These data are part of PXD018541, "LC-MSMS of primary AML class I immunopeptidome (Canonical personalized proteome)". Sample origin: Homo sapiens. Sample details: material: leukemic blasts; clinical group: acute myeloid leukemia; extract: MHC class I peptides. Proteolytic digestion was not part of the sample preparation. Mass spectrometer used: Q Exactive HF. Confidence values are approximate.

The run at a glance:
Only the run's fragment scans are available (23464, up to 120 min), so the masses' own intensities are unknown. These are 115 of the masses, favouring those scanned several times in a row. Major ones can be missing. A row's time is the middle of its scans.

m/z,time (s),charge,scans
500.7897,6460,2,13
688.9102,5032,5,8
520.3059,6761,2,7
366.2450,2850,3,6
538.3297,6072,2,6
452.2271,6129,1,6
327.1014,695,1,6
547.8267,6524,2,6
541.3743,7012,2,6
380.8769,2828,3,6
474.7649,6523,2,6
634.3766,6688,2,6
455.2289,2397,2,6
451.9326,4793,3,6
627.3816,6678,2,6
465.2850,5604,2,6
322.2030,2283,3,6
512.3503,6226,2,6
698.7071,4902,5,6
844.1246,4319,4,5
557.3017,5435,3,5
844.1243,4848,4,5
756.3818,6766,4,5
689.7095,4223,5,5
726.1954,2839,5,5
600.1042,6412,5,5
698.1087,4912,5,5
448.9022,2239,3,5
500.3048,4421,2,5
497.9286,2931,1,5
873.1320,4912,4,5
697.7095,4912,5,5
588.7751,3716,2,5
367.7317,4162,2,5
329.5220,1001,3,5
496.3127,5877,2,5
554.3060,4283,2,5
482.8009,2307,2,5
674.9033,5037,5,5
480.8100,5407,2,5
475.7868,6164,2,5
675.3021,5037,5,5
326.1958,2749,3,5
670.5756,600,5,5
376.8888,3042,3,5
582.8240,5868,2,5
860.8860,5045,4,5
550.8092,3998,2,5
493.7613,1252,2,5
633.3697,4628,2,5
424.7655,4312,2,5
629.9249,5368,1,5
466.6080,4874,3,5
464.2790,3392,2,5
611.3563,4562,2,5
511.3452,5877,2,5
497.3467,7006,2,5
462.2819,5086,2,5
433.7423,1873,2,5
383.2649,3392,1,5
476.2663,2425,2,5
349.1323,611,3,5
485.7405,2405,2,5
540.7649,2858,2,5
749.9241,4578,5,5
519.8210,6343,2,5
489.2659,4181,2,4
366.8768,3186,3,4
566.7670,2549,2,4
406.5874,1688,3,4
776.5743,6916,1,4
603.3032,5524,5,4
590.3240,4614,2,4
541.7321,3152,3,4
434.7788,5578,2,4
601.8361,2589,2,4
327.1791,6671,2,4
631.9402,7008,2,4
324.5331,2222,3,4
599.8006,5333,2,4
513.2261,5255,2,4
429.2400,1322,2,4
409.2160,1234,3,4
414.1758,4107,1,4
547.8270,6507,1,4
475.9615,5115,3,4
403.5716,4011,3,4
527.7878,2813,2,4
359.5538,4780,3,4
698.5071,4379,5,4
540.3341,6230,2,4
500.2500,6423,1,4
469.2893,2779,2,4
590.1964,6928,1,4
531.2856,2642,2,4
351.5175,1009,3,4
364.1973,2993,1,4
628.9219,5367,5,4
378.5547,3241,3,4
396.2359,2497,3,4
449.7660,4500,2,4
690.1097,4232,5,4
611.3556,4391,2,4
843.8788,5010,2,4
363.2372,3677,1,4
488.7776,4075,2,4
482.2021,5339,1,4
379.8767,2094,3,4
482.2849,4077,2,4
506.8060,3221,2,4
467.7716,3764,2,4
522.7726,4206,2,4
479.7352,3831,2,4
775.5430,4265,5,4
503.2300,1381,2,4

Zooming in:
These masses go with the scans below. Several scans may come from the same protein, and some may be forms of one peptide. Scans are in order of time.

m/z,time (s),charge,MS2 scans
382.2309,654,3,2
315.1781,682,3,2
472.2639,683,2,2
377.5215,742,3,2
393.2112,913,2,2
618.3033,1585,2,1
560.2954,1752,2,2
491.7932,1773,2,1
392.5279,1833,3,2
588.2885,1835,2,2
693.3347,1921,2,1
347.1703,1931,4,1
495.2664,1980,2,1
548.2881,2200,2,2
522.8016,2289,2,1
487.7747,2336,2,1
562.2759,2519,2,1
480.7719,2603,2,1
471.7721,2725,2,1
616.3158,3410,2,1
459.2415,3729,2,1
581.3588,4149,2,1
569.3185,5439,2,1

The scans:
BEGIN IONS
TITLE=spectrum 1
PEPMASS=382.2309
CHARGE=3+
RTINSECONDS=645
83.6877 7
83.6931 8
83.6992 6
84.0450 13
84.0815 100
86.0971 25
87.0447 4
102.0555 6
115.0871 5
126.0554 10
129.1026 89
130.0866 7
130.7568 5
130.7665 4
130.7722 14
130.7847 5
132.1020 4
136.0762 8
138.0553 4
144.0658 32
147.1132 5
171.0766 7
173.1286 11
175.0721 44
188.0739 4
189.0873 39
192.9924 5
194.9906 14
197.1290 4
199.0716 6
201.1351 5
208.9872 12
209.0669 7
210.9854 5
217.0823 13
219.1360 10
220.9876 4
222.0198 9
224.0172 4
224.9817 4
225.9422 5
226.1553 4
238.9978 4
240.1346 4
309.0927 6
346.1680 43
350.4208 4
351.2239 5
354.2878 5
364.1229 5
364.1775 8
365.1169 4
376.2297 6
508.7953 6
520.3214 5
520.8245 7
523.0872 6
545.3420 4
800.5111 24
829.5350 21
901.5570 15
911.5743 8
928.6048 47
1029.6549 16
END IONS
What each peak is: y1+ at 147.1132; y4+ at 545.3420; y5++ at 351.2239; y6+ at 829.5350; y7+ at 928.6048; y8+ at 1029.6549; b2+ at 217.0823; y1-H2O+ at 129.1026; y1-NH3+ at 130.0866; y7-NH3+ at 911.5743; b2-H2O+ at 199.0716; a2+ at 189.0873; precursor-H2O+++ at 376.2297; imm. E-H2O at 84.0450; imm. K-NH3 at 84.0815; imm. L/I at 86.0971; imm. E at 102.0555
Best candidate: DTVKRLREK (0.99)

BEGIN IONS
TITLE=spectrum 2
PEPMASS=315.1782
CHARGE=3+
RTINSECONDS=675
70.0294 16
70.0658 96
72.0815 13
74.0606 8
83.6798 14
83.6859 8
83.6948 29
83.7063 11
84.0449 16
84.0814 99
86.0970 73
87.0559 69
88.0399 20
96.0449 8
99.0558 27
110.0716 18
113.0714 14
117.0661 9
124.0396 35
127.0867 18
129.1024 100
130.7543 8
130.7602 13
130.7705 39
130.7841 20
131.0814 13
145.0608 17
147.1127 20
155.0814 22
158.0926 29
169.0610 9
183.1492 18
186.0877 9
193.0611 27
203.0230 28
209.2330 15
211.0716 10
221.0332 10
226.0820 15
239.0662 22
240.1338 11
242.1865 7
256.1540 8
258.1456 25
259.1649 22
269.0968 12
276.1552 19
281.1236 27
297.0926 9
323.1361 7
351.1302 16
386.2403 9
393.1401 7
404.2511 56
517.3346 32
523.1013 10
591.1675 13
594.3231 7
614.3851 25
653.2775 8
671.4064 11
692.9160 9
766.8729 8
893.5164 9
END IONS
What each peak is: y1+ at 147.1127; y1++ at 74.0606; y2+ at 276.1552; y3+ at 404.2511; y4+ at 517.3346; y5+ at 614.3851; y6+ at 671.4064; b2+ at 186.0877; y1-H2O+ at 129.1024; y2-H2O+ at 258.1456; y3-H2O+ at 386.2403; b2-NH3+ at 169.0610; a1+ at 87.0559; a2+ at 158.0926; imm. P at 70.0658; imm. E-H2O at 84.0449; imm. K-NH3 at 84.0814; imm. L/I at 86.0970
Best candidate: NASGPIKEK (0.99)

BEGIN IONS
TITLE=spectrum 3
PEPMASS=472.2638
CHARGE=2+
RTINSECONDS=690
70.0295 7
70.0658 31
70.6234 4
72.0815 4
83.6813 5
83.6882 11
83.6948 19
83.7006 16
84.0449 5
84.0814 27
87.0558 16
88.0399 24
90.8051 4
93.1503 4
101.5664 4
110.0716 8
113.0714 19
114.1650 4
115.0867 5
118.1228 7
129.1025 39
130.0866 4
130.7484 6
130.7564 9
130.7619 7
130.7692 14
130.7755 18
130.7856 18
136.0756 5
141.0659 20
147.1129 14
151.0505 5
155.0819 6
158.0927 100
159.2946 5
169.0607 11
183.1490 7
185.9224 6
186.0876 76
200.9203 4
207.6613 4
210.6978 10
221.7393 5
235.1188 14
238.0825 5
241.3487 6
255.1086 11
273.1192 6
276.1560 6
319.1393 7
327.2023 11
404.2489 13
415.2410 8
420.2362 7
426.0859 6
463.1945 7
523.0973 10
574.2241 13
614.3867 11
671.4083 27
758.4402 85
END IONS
Same neutral mass as scan 2, at another charge and at about the same time. Shared peaks include that scan's b2+, y1+, y2+, y3+, y5+ and y6+.
What each peak is: y1+ at 147.1129; y2+ at 276.1560; y3+ at 404.2489; y5+ at 614.3867; y6+ at 671.4083; y7+ at 758.4402; y8++ at 415.2410; b2+ at 186.0876; b3+ at 273.1192; y1-H2O+ at 129.1025; y1-NH3+ at 130.0866; y6-H2O++ at 327.2023; b2-NH3+ at 169.0607; b3-H2O+ at 255.1086; a1+ at 87.0558; a2+ at 158.0927; internal GP at 155.0819; imm. P at 70.0658; imm. E-H2O at 84.0449; imm. K-NH3 at 84.0814
Best candidate: NASGPIKEK (0.99)

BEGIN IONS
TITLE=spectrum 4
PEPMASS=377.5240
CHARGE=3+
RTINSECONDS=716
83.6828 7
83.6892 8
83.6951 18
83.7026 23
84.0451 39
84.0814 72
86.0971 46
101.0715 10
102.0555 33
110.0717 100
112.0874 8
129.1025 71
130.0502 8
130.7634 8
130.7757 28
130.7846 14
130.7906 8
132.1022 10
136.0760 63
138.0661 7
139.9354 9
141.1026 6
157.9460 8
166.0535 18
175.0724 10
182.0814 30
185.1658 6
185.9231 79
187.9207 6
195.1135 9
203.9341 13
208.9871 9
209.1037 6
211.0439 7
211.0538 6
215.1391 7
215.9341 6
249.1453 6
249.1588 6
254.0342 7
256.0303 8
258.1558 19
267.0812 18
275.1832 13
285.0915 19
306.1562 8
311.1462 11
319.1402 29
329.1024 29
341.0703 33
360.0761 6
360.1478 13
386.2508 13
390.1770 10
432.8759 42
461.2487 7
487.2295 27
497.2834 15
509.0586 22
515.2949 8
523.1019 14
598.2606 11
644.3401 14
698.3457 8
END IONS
What each peak is: y1+ at 182.0814; y2+ at 319.1402; y3+ at 390.1770; y4+ at 487.2295; b2+ at 258.1558; b3+ at 386.2508; b4+ at 515.2949; b5+ at 644.3401; y5-H2O+ at 598.2606; b4-H2O+ at 497.2834; b4-H2O++ at 249.1453; internal PAH at 306.1562; imm. E-H2O at 84.0451; imm. K-NH3 at 84.0814; imm. E at 102.0555; imm. H at 110.0717; imm. R-NH3 at 112.0874; imm. Y at 136.0760
Best candidate: RTKEEPAHY (0.99)

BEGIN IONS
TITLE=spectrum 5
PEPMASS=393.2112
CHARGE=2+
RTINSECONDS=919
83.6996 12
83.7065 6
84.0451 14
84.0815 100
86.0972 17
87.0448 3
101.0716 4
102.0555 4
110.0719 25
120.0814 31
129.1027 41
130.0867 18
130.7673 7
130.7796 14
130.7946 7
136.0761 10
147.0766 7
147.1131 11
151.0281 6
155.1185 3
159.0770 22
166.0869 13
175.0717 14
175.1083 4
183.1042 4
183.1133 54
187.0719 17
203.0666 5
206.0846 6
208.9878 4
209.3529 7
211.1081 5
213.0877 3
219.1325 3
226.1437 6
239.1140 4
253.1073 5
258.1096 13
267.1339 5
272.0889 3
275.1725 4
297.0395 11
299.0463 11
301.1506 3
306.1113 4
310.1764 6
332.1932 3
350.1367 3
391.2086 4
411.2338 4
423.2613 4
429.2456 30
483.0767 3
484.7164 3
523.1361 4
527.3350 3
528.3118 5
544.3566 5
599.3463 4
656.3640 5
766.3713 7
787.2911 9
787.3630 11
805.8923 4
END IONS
What each peak is: y1+ at 147.1131; y3+ at 275.1725; y4+ at 332.1932; y5+ at 429.2456; y6+ at 528.3118; y7+ at 599.3463; b2+ at 187.0719; b3+ at 258.1096; y1-H2O+ at 129.1027; y1-NH3+ at 130.0867; a2+ at 159.0770; imm. K-NH3 at 84.0815
Best candidate: DAAVPGAGK (0.99)

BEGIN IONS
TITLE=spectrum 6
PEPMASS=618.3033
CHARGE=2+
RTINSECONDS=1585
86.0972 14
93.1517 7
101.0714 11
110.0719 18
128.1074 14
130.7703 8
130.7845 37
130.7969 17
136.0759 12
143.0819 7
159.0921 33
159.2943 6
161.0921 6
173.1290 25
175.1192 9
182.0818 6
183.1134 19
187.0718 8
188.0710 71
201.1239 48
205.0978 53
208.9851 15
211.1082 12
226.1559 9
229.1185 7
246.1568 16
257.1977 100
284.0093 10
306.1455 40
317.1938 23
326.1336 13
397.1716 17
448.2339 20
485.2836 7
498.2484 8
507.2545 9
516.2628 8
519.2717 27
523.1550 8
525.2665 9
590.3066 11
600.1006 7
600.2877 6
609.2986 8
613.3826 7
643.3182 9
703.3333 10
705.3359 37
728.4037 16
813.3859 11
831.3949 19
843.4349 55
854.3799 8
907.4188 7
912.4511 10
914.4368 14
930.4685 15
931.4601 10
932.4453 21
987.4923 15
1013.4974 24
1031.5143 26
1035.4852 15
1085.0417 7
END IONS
What each peak is: y1+ at 205.0978; y2+ at 306.1455; y7+ at 907.4188; y8+ at 1035.4852; b2+ at 201.1239; b4+ at 485.2836; b5+ at 613.3826; b6+ at 728.4037; b7+ at 843.4349; b8+ at 930.4685; b9+ at 1031.5143; b9++ at 516.2628; b2-H2O+ at 183.1134; b8-H2O+ at 912.4511; b9-H2O+ at 1013.4974; b9-H2O++ at 507.2545; a2+ at 173.1290; precursor-H2O++ at 609.2986; imm. Q at 101.0714; imm. W at 159.0921
Best candidate: VTQRKDDSTW (0.99)

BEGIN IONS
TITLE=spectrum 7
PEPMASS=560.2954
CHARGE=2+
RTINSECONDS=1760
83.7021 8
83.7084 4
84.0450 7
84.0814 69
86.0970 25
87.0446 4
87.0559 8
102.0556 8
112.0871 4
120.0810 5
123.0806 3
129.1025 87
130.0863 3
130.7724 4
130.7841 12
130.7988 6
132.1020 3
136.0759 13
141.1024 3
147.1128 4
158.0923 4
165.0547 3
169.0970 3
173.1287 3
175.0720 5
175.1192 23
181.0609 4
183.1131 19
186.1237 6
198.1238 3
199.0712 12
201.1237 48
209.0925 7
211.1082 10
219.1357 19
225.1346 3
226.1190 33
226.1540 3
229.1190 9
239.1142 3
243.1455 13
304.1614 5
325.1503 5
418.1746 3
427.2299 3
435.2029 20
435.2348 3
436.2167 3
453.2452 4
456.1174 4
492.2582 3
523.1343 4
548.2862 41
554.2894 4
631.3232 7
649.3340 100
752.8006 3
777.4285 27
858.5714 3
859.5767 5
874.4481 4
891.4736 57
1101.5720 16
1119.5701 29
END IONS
What each peak is: y1+ at 175.1192; y2+ at 304.1614; y3+ at 435.2029; y4+ at 548.2862; y5+ at 649.3340; y6+ at 777.4285; y7+ at 891.4736; b2+ at 229.1190; y1-NH3+ at 158.0923; y3-NH3+ at 418.1746; y5-H2O+ at 631.3232; y7-NH3+ at 874.4481; b2-H2O+ at 211.1082; b3-H2O+ at 325.1503; b4-H2O+ at 453.2452; b5-H2O+ at 554.2894; a1+ at 102.0556; a2+ at 201.1237; internal NK at 243.1455; imm. E-H2O at 84.0450; imm. K-NH3 at 84.0814; imm. L/I at 86.0970; imm. N at 87.0559; imm. R-NH3 at 112.0871
Best candidate: EVNKTLMER (0.99)

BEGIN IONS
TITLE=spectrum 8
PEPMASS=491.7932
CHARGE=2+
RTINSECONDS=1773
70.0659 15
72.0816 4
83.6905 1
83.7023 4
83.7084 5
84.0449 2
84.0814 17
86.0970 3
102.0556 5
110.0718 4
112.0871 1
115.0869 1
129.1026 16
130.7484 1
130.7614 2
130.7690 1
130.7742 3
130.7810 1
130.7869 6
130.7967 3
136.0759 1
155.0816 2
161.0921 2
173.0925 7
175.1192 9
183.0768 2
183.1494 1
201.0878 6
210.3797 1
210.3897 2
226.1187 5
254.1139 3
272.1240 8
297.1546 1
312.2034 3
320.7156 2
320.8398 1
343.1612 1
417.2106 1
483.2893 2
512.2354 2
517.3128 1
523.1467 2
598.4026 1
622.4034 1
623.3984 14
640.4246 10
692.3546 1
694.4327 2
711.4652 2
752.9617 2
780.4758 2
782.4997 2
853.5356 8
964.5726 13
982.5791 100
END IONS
What each peak is: y1+ at 175.1192; y6+ at 711.4652; y7+ at 782.4997; y8+ at 853.5356; b2+ at 201.0878; b3+ at 272.1240; y6-NH3+ at 694.4327; b2-H2O+ at 183.0768; b3-H2O+ at 254.1139; a1+ at 102.0556; a2+ at 173.0925; precursor+ at 982.5791; imm. P at 70.0659; imm. V at 72.0816; imm. E-H2O at 84.0449; imm. L/I at 86.0970; imm. R-NH3 at 112.0871
Best candidate: EAAVIRAPR (0.95)

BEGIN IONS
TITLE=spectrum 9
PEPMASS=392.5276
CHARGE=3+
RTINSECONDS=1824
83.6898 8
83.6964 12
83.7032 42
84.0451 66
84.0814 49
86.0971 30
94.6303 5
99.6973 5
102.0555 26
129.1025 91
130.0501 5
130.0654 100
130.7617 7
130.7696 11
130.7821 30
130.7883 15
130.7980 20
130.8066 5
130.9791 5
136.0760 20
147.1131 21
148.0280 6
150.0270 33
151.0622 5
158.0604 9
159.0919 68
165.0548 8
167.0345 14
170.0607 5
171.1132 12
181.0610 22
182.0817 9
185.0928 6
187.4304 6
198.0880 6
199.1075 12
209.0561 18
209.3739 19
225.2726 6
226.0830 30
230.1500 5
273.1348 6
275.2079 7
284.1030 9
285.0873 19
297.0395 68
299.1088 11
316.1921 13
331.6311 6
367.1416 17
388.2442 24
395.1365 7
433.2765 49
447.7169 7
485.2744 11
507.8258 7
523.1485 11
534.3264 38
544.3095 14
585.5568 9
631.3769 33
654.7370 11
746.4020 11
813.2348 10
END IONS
What each peak is: y1+ at 147.1131; y2+ at 275.2079; y4+ at 433.2765; y5+ at 534.3264; y6+ at 631.3769; y6++ at 316.1921; y7+ at 746.4020; y1-H2O+ at 129.1025; b2-H2O+ at 226.0830; a1+ at 102.0555; internal PTGTK at 485.2744; imm. E-H2O at 84.0451; imm. K-NH3 at 84.0814; imm. W at 159.0919
Best candidate: ENWDPTGTKK (0.99)

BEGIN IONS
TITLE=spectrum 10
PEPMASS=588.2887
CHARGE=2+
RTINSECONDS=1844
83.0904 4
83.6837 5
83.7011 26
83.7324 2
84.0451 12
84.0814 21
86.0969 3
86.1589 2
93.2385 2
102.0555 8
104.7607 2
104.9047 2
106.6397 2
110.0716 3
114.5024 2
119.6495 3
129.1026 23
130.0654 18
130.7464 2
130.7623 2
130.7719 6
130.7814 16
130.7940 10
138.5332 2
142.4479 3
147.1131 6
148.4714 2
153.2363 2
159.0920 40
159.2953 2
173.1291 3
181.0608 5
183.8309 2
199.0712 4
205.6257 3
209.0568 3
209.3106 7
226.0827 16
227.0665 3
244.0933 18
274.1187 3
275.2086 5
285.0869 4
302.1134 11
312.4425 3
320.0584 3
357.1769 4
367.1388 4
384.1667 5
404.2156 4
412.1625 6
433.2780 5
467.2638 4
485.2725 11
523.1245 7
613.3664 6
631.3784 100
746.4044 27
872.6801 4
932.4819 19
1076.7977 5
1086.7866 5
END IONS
The same neutral mass as scan 9, in a different charge state and at about the same time. Recurring here: scan 9's y1+, y2+, y4+, y6+ and y7+.
What each peak is: y1+ at 147.1131; y2+ at 275.2086; y4+ at 433.2780; y6+ at 631.3784; y7+ at 746.4044; y8+ at 932.4819; b2+ at 244.0933; y1-H2O+ at 129.1026; y6-H2O+ at 613.3664; b2-H2O+ at 226.0827; b2-NH3+ at 227.0665; b3-H2O+ at 412.1625; a1+ at 102.0555; internal WD-CO at 274.1187; internal WD at 302.1134; internal PTGT at 357.1769; internal PTGTK at 485.2725; imm. E-H2O at 84.0451; imm. K-NH3 at 84.0814; imm. W at 159.0920
Best candidate: ENWDPTGTKK (0.99)

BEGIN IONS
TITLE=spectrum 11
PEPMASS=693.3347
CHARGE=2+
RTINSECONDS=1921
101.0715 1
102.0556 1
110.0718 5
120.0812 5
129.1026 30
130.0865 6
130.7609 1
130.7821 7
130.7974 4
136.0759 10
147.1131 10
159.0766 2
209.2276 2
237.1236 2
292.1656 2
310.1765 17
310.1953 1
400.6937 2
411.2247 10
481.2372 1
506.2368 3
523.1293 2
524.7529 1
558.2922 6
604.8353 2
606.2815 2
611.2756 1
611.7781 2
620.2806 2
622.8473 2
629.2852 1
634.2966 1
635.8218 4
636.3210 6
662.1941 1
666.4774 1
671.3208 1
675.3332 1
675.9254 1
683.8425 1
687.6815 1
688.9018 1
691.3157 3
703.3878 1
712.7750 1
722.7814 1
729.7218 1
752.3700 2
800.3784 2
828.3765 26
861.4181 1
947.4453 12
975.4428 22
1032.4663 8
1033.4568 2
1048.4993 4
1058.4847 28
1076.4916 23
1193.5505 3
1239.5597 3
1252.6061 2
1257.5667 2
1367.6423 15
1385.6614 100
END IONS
What each peak is: y1+ at 147.1131; y2+ at 310.1765; y3+ at 411.2247; y4+ at 558.2922; y6+ at 752.3700; y10++ at 635.8218; b4+ at 506.2368; b5+ at 634.2966; b6+ at 691.3157; b7+ at 828.3765; b8+ at 975.4428; b9+ at 1076.4916; b10+ at 1239.5597; b10++ at 620.2806; y1-H2O+ at 129.1026; y1-NH3+ at 130.0865; y2-H2O+ at 292.1656; b9-H2O+ at 1058.4847; b10-H2O++ at 611.2756; a2+ at 159.0766; a7+ at 800.3784; a8+ at 947.4453; a9+ at 1048.4993; precursor+ at 1385.6614; imm. Q at 101.0715; imm. H at 110.0718; imm. F at 120.0812; imm. Y at 136.0759
Best candidate: DAYRQGHFTYK (0.99)

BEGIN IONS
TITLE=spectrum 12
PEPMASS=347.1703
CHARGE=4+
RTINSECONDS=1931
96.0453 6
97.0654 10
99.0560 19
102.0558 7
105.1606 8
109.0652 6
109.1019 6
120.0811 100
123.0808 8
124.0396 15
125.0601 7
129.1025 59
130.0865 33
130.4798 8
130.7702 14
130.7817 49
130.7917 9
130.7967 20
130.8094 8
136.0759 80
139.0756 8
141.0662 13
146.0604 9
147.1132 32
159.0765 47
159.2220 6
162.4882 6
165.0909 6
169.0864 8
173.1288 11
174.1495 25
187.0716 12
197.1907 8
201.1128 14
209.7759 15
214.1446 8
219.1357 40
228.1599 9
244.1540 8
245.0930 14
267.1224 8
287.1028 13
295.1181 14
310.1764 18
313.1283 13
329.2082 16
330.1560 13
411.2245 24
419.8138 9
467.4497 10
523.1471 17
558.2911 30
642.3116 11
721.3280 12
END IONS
Same neutral mass as scan 11, at another charge and at about the same time. The peaks in common include scan 11's y1+, y2+, y3+ and y4+.
What each peak is: y1+ at 147.1132; y2+ at 310.1764; y3+ at 411.2245; y4+ at 558.2911; b2+ at 187.0716; y1-H2O+ at 129.1025; y1-NH3+ at 130.0865; a2+ at 159.0765; imm. F at 120.0811; imm. Y at 136.0759
Best candidate: DAYRQGHFTYK (0.99)

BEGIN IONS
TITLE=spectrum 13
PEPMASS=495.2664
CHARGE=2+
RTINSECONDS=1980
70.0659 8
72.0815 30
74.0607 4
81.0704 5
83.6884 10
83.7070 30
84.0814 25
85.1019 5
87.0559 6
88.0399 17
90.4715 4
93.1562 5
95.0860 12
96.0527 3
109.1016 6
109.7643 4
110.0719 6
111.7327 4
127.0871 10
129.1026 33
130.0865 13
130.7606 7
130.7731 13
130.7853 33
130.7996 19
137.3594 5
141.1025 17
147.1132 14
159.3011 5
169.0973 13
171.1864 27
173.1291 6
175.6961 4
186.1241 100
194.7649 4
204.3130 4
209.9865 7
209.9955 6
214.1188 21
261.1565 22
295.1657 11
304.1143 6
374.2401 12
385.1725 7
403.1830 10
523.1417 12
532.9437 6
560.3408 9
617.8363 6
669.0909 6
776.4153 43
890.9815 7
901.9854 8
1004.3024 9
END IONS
What each peak is: y1+ at 147.1132; y2+ at 261.1565; y3+ at 374.2401; y5+ at 560.3408; y7+ at 776.4153; b2+ at 214.1188; y1-H2O+ at 129.1026; y1-NH3+ at 130.0865; a1+ at 87.0559; a2+ at 186.1241; internal TDS at 304.1143; internal VTDS at 403.1830; imm. V at 72.0815; imm. T at 74.0607; imm. K-NH3 at 84.0814; imm. D at 88.0399
Best candidate: NVTDSVINK (0.99)

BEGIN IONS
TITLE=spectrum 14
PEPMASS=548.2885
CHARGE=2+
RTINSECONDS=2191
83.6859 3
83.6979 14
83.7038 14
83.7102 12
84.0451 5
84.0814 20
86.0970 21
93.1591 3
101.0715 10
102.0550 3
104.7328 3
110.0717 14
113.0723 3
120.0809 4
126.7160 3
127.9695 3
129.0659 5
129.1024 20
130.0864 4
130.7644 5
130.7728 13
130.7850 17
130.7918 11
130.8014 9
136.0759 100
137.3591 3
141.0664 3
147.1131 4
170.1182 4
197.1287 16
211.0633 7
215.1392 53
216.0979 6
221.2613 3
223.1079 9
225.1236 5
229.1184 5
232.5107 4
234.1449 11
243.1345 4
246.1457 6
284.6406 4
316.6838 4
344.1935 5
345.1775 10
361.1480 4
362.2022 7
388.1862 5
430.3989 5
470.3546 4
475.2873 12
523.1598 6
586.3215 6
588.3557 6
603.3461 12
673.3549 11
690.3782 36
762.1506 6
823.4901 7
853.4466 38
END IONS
What each peak is: y1+ at 147.1131; y2+ at 234.1449; y3+ at 362.2022; y4+ at 475.2873; y5+ at 603.3461; y6+ at 690.3782; y7+ at 853.4466; b2+ at 243.1345; y1-H2O+ at 129.1024; y1-NH3+ at 130.0864; y3-H2O+ at 344.1935; y3-NH3+ at 345.1775; y5-NH3+ at 586.3215; y6-NH3+ at 673.3549; b2-H2O+ at 225.1236; b3-H2O+ at 388.1862; a1+ at 102.0550; a2+ at 215.1392; internal SQ at 216.0979; imm. E-H2O at 84.0451; imm. K-NH3 at 84.0814; imm. L/I at 86.0970; imm. Q at 101.0715; imm. Y at 136.0759
Best candidate: EIYSQIQSK (0.99)

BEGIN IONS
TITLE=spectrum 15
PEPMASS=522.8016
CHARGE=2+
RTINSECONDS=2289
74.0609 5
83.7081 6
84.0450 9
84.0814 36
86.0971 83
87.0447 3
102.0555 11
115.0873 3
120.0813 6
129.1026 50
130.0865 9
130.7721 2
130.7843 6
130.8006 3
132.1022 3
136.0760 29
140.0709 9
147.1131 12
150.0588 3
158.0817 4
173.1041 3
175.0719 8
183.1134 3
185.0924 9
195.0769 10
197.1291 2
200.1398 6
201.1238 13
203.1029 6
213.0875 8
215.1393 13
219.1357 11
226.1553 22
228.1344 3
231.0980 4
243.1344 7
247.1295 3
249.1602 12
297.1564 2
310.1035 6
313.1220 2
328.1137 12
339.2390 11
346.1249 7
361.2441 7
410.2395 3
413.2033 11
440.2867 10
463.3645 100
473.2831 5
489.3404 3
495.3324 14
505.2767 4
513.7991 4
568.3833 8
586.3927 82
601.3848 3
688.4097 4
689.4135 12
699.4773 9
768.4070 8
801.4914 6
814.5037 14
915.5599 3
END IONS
What each peak is: y1+ at 147.1131; y3+ at 361.2441; y4+ at 489.3404; y5+ at 586.3927; y6+ at 699.4773; y7+ at 814.5037; y8+ at 915.5599; b2+ at 231.0980; b3+ at 346.1249; y1-H2O+ at 129.1026; y1-NH3+ at 130.0865; y5-H2O+ at 568.3833; b2-H2O+ at 213.0875; b3-H2O+ at 328.1137; a1+ at 102.0555; a2+ at 203.1029; precursor-H2O++ at 513.7991; internal IPK at 339.2390; internal PKIT at 440.2867; imm. T at 74.0609; imm. E-H2O at 84.0450; imm. K-NH3 at 84.0814; imm. L/I at 86.0971
Best candidate: ETDIPKITK (0.99)

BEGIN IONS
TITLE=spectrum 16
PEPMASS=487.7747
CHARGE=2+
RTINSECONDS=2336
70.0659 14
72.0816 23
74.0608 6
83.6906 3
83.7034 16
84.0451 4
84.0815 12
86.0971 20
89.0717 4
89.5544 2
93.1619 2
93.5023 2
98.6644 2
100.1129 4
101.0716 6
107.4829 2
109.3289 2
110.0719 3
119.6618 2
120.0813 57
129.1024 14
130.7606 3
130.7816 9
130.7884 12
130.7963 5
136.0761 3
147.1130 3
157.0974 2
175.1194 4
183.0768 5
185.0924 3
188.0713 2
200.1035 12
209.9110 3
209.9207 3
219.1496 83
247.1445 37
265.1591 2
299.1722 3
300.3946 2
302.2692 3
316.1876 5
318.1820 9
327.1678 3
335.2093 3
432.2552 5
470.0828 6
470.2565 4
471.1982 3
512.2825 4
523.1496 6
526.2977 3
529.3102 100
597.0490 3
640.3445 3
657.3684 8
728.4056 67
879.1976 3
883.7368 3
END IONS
What each peak is: y1+ at 175.1194; y4+ at 432.2552; y5+ at 529.3102; y5++ at 265.1591; y6+ at 657.3684; y7+ at 728.4056; b2+ at 247.1445; b3+ at 318.1820; y5-NH3+ at 512.2825; y6-NH3+ at 640.3445; a2+ at 219.1496; internal AQ at 200.1035; internal VAQ at 299.1722; imm. P at 70.0659; imm. V at 72.0816; imm. Q-NH3 at 84.0451; imm. L/I at 86.0971; imm. Q at 101.0716; imm. F at 120.0813
Best candidate: FVAQPGLSR (0.99)

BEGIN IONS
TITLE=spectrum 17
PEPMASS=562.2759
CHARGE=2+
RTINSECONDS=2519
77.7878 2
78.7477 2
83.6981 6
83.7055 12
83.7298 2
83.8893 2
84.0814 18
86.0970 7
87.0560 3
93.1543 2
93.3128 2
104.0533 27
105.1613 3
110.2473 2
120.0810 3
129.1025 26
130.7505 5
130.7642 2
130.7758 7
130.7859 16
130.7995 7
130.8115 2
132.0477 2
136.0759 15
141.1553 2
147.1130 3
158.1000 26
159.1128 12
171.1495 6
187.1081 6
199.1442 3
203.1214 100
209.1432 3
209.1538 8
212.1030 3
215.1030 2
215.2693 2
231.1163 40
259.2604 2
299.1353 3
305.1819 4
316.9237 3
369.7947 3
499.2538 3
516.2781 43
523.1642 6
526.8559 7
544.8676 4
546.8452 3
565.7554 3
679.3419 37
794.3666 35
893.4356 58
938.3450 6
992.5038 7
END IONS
What each peak is: y1+ at 147.1130; y3+ at 305.1819; y5+ at 516.2781; y6+ at 679.3419; y7+ at 794.3666; y8+ at 893.4356; y9+ at 992.5038; b2+ at 231.1163; y1-H2O+ at 129.1025; y5-NH3+ at 499.2538; a2+ at 203.1214; internal VV-CO at 171.1495; internal VD-CO at 187.1081; internal VV at 199.1442; internal PN at 212.1030; internal VD at 215.1030; internal PNS at 299.1353; imm. K-NH3 at 84.0814; imm. N at 87.0560; imm. M at 104.0533; imm. Y at 136.0759
Best candidate: MVVDYPNSAK (0.99)

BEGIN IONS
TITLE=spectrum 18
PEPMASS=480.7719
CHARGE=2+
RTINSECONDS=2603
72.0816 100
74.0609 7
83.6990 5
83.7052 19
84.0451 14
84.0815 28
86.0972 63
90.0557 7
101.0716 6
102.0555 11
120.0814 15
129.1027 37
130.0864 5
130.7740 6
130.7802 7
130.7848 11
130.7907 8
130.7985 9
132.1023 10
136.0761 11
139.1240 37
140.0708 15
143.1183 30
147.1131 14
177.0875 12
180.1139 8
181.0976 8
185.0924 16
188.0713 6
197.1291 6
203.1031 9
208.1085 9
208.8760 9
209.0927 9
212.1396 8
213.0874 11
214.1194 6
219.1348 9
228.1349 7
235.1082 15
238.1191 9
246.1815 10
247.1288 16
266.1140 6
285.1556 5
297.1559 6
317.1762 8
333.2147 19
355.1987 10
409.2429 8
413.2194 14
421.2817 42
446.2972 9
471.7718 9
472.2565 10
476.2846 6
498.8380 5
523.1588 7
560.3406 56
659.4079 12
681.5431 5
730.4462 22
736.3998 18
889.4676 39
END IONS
What each peak is: y1+ at 147.1131; y2+ at 246.1815; y3+ at 333.2147; y4+ at 446.2972; y5+ at 560.3406; y6+ at 659.4079; y7+ at 730.4462; y1-H2O+ at 129.1027; y1-NH3+ at 130.0864; b2-H2O+ at 213.0874; a1+ at 102.0555; a2+ at 203.1031; precursor-H2O++ at 471.7718; precursor-NH3++ at 472.2565; internal AVN at 285.1556; imm. V at 72.0816; imm. T at 74.0609; imm. E-H2O at 84.0451; imm. K-NH3 at 84.0815; imm. L/I at 86.0972
Best candidate: ETAVNLSVK (0.99)

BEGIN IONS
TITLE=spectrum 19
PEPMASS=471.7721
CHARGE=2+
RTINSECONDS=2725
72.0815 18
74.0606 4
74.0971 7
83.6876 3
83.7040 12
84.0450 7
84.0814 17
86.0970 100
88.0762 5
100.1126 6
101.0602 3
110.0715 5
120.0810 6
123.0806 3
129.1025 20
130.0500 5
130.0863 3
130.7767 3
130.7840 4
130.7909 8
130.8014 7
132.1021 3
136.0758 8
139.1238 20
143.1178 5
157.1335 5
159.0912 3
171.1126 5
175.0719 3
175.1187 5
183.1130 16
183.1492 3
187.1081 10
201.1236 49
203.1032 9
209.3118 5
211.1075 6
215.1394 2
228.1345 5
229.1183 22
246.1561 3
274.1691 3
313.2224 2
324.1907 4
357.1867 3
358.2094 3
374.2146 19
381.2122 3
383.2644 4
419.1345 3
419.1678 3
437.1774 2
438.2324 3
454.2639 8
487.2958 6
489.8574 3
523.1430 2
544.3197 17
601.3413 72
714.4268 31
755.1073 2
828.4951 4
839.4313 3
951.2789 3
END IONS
What each peak is: y1+ at 175.1187; y2+ at 246.1561; y4+ at 374.2146; y5+ at 487.2958; y6+ at 544.3197; y7+ at 601.3413; y8+ at 714.4268; b2+ at 229.1183; y4-NH3+ at 357.1867; b2-H2O+ at 211.1075; b3-H2O+ at 324.1907; b4-H2O+ at 381.2122; b5-H2O+ at 438.2324; a2+ at 201.1236; internal IG-CO at 143.1178; internal IG at 171.1126; internal IGG at 228.1345; imm. V at 72.0815; imm. E-H2O at 84.0450; imm. L/I at 86.0970
Best candidate: EVIGGLGAAR (0.99)

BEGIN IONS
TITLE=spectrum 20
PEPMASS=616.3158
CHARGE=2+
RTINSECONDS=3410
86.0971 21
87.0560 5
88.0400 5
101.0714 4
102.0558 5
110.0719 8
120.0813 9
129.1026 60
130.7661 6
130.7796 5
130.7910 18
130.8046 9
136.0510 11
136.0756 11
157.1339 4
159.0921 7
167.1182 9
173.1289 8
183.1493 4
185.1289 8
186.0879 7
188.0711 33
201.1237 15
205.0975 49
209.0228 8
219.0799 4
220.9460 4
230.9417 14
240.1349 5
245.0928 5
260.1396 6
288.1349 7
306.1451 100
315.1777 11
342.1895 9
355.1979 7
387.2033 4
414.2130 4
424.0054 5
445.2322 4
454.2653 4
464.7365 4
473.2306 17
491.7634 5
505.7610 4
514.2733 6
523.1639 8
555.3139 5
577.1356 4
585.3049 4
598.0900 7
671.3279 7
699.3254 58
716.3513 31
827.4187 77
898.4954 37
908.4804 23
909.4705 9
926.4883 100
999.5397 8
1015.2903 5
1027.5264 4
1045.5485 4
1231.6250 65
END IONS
What each peak is: y1+ at 205.0975; y2+ at 306.1451; b2+ at 186.0879; b3+ at 342.1895; b4+ at 473.2306; b6+ at 699.3254; b7+ at 827.4187; b7++ at 414.2130; b8+ at 926.4883; b9+ at 1027.5264; b9++ at 514.2733; y2-H2O+ at 288.1349; y3-H2O+ at 387.2033; b8-H2O+ at 908.4804; b8-NH3+ at 909.4705; b9-NH3++ at 505.7610; a1+ at 87.0560; a4+ at 445.2322; a6+ at 671.3279; a8+ at 898.4954; a9+ at 999.5397; precursor+ at 1231.6250; internal VT-CO at 173.1289; internal VT at 201.1237; internal PEK at 355.1979; internal PEKV at 454.2653; internal PEKVT at 555.3139; imm. E at 102.0558; imm. W at 159.0921
Best candidate: NARMPEKVTW (0.99)

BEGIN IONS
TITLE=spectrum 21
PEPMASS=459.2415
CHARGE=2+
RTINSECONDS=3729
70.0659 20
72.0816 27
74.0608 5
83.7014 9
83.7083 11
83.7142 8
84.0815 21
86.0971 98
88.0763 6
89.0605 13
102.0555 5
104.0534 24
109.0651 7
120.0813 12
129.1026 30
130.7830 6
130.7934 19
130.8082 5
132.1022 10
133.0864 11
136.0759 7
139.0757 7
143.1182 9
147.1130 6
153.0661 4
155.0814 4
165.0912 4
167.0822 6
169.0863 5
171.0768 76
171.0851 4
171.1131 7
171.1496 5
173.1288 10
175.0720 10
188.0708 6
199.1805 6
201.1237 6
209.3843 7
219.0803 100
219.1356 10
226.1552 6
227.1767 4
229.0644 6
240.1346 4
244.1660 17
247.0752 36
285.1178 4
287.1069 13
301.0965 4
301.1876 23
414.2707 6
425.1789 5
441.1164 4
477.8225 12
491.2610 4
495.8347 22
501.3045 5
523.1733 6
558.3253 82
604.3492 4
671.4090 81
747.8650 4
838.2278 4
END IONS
What each peak is: y1+ at 147.1130; y2+ at 244.1660; y3+ at 301.1876; y4+ at 414.2707; y5+ at 501.3045; y6+ at 558.3253; y7+ at 671.4090; b2+ at 247.0752; y1-H2O+ at 129.1026; y2-H2O+ at 226.1552; b2-H2O+ at 229.0644; a2+ at 219.0803; internal LG-CO at 143.1182; internal GP at 155.0814; internal LG at 171.1131; internal SL-CO at 173.1288; internal SL at 201.1237; imm. P at 70.0659; imm. K-NH3 at 84.0815; imm. L/I at 86.0971; imm. M at 104.0534
Best candidate: DMLGSLGPK (0.99)

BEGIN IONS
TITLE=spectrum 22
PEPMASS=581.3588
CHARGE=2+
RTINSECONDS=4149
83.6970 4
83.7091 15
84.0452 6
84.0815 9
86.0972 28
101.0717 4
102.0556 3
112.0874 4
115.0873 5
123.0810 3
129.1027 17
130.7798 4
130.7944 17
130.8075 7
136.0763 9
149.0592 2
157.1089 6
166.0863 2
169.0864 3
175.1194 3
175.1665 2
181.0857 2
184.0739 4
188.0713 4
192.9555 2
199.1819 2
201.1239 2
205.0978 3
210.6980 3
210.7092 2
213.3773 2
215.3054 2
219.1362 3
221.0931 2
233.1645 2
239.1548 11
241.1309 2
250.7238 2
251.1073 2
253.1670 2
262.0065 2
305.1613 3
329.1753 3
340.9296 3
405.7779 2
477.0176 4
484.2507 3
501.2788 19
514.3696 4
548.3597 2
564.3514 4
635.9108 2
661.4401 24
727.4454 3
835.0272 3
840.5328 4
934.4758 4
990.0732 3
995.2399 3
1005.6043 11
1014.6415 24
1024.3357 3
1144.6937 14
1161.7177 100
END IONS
What each peak is: y1+ at 166.0863; y4+ at 548.3597; y5+ at 661.4401; y8+ at 1005.6043; b4+ at 501.2788; b6+ at 727.4454; b7+ at 840.5328; y2-NH3+ at 305.1613; b2-NH3+ at 241.1309; b4-NH3+ at 484.2507; precursor+ at 1161.7177; imm. K-NH3 at 84.0815; imm. L/I at 86.0972; imm. R-NH3 at 112.0874
Best candidate: RTKDILIRF (0.99)

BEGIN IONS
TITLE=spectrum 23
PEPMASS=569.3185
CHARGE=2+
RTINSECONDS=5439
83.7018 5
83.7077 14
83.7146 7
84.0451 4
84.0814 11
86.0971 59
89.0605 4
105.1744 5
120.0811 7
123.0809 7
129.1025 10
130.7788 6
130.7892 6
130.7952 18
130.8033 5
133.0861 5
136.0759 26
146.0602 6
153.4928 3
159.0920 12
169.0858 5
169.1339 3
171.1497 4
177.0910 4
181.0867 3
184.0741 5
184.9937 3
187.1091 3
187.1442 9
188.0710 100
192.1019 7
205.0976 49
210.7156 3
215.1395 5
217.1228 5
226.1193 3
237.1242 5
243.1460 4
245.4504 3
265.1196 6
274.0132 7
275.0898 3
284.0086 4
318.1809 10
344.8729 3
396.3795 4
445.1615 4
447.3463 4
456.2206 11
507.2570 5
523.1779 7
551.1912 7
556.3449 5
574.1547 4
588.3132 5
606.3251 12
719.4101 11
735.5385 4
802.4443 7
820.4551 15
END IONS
What each peak is: y1+ at 205.0976; y2+ at 318.1809; b2+ at 265.1196; b4+ at 507.2570; b5+ at 606.3251; b6+ at 719.4101; b7+ at 820.4551; b5-H2O+ at 588.3132; b7-H2O+ at 802.4443; a2+ at 237.1242; imm. K-NH3 at 84.0814; imm. L/I at 86.0971; imm. Y at 136.0759; imm. W at 159.0920
Best candidate: YTNKVITLW (0.99)

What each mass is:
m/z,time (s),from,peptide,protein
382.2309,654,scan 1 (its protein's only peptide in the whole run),DTVKRLREK,UBR1 (rests on one peptide)
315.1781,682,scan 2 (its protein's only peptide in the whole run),NASGPIKEK,HELLS (rests on one peptide)
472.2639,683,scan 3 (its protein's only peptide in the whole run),NASGPIKEK,HELLS (rests on one peptide)
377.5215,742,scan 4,RTKEEPAHY,KDM6A
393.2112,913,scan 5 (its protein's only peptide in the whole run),DAAVPGAGK,PPP1R18 (rests on one peptide)
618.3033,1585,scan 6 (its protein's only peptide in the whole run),VTQRKDDSTW,SP110 (rests on one peptide)
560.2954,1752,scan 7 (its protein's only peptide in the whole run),EVNKTLMER,TCP11L2 (rests on one peptide)
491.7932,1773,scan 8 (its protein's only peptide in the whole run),EAAVIRAPR,SDK2 (rests on one peptide)
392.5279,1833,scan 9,ENWDPTGTKK,KDM6A (or a close relative)
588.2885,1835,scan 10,ENWDPTGTKK,KDM6A (or a close relative)
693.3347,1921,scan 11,DAYRQGHFTYK,SMC6
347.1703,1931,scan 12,DAYRQGHFTYK,SMC6
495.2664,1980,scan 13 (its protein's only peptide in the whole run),NVTDSVINK,RIOK1 (rests on one peptide)
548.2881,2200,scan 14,EIYSQIQSK,TKT
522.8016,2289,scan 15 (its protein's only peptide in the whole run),ETDIPKITK,CEP295 (rests on one peptide)
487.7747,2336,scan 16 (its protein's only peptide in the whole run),FVAQPGLSR,MAP4K5 (rests on one peptide)
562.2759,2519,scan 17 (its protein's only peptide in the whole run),MVVDYPNSAK,BUD23 (rests on one peptide)
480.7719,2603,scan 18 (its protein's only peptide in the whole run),ETAVNLSVK,TEP1 (rests on one peptide)
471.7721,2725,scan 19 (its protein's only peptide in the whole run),EVIGGLGAAR,SPG7 (rests on one peptide)
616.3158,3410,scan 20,NARMPEKVTW,RPL19
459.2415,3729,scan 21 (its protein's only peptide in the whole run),DMLGSLGPK,ARHGEF1 (rests on one peptide)
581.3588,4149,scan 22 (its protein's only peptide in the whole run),RTKDILIRF,HGSNAT (rests on one peptide)
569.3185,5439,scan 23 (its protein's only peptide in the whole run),YTNKVITLW,CDK12 (or a close relative) (rests on one peptide)

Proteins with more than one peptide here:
- Scans 4, 9 and 10: 2 peptides of Lysine-specific demethylase 6A (KDM6A, O15550). These scans cover residues 1010-1019 and 1322-1330 of its 1401 residues. 1 of the peptides could also come from a close relative.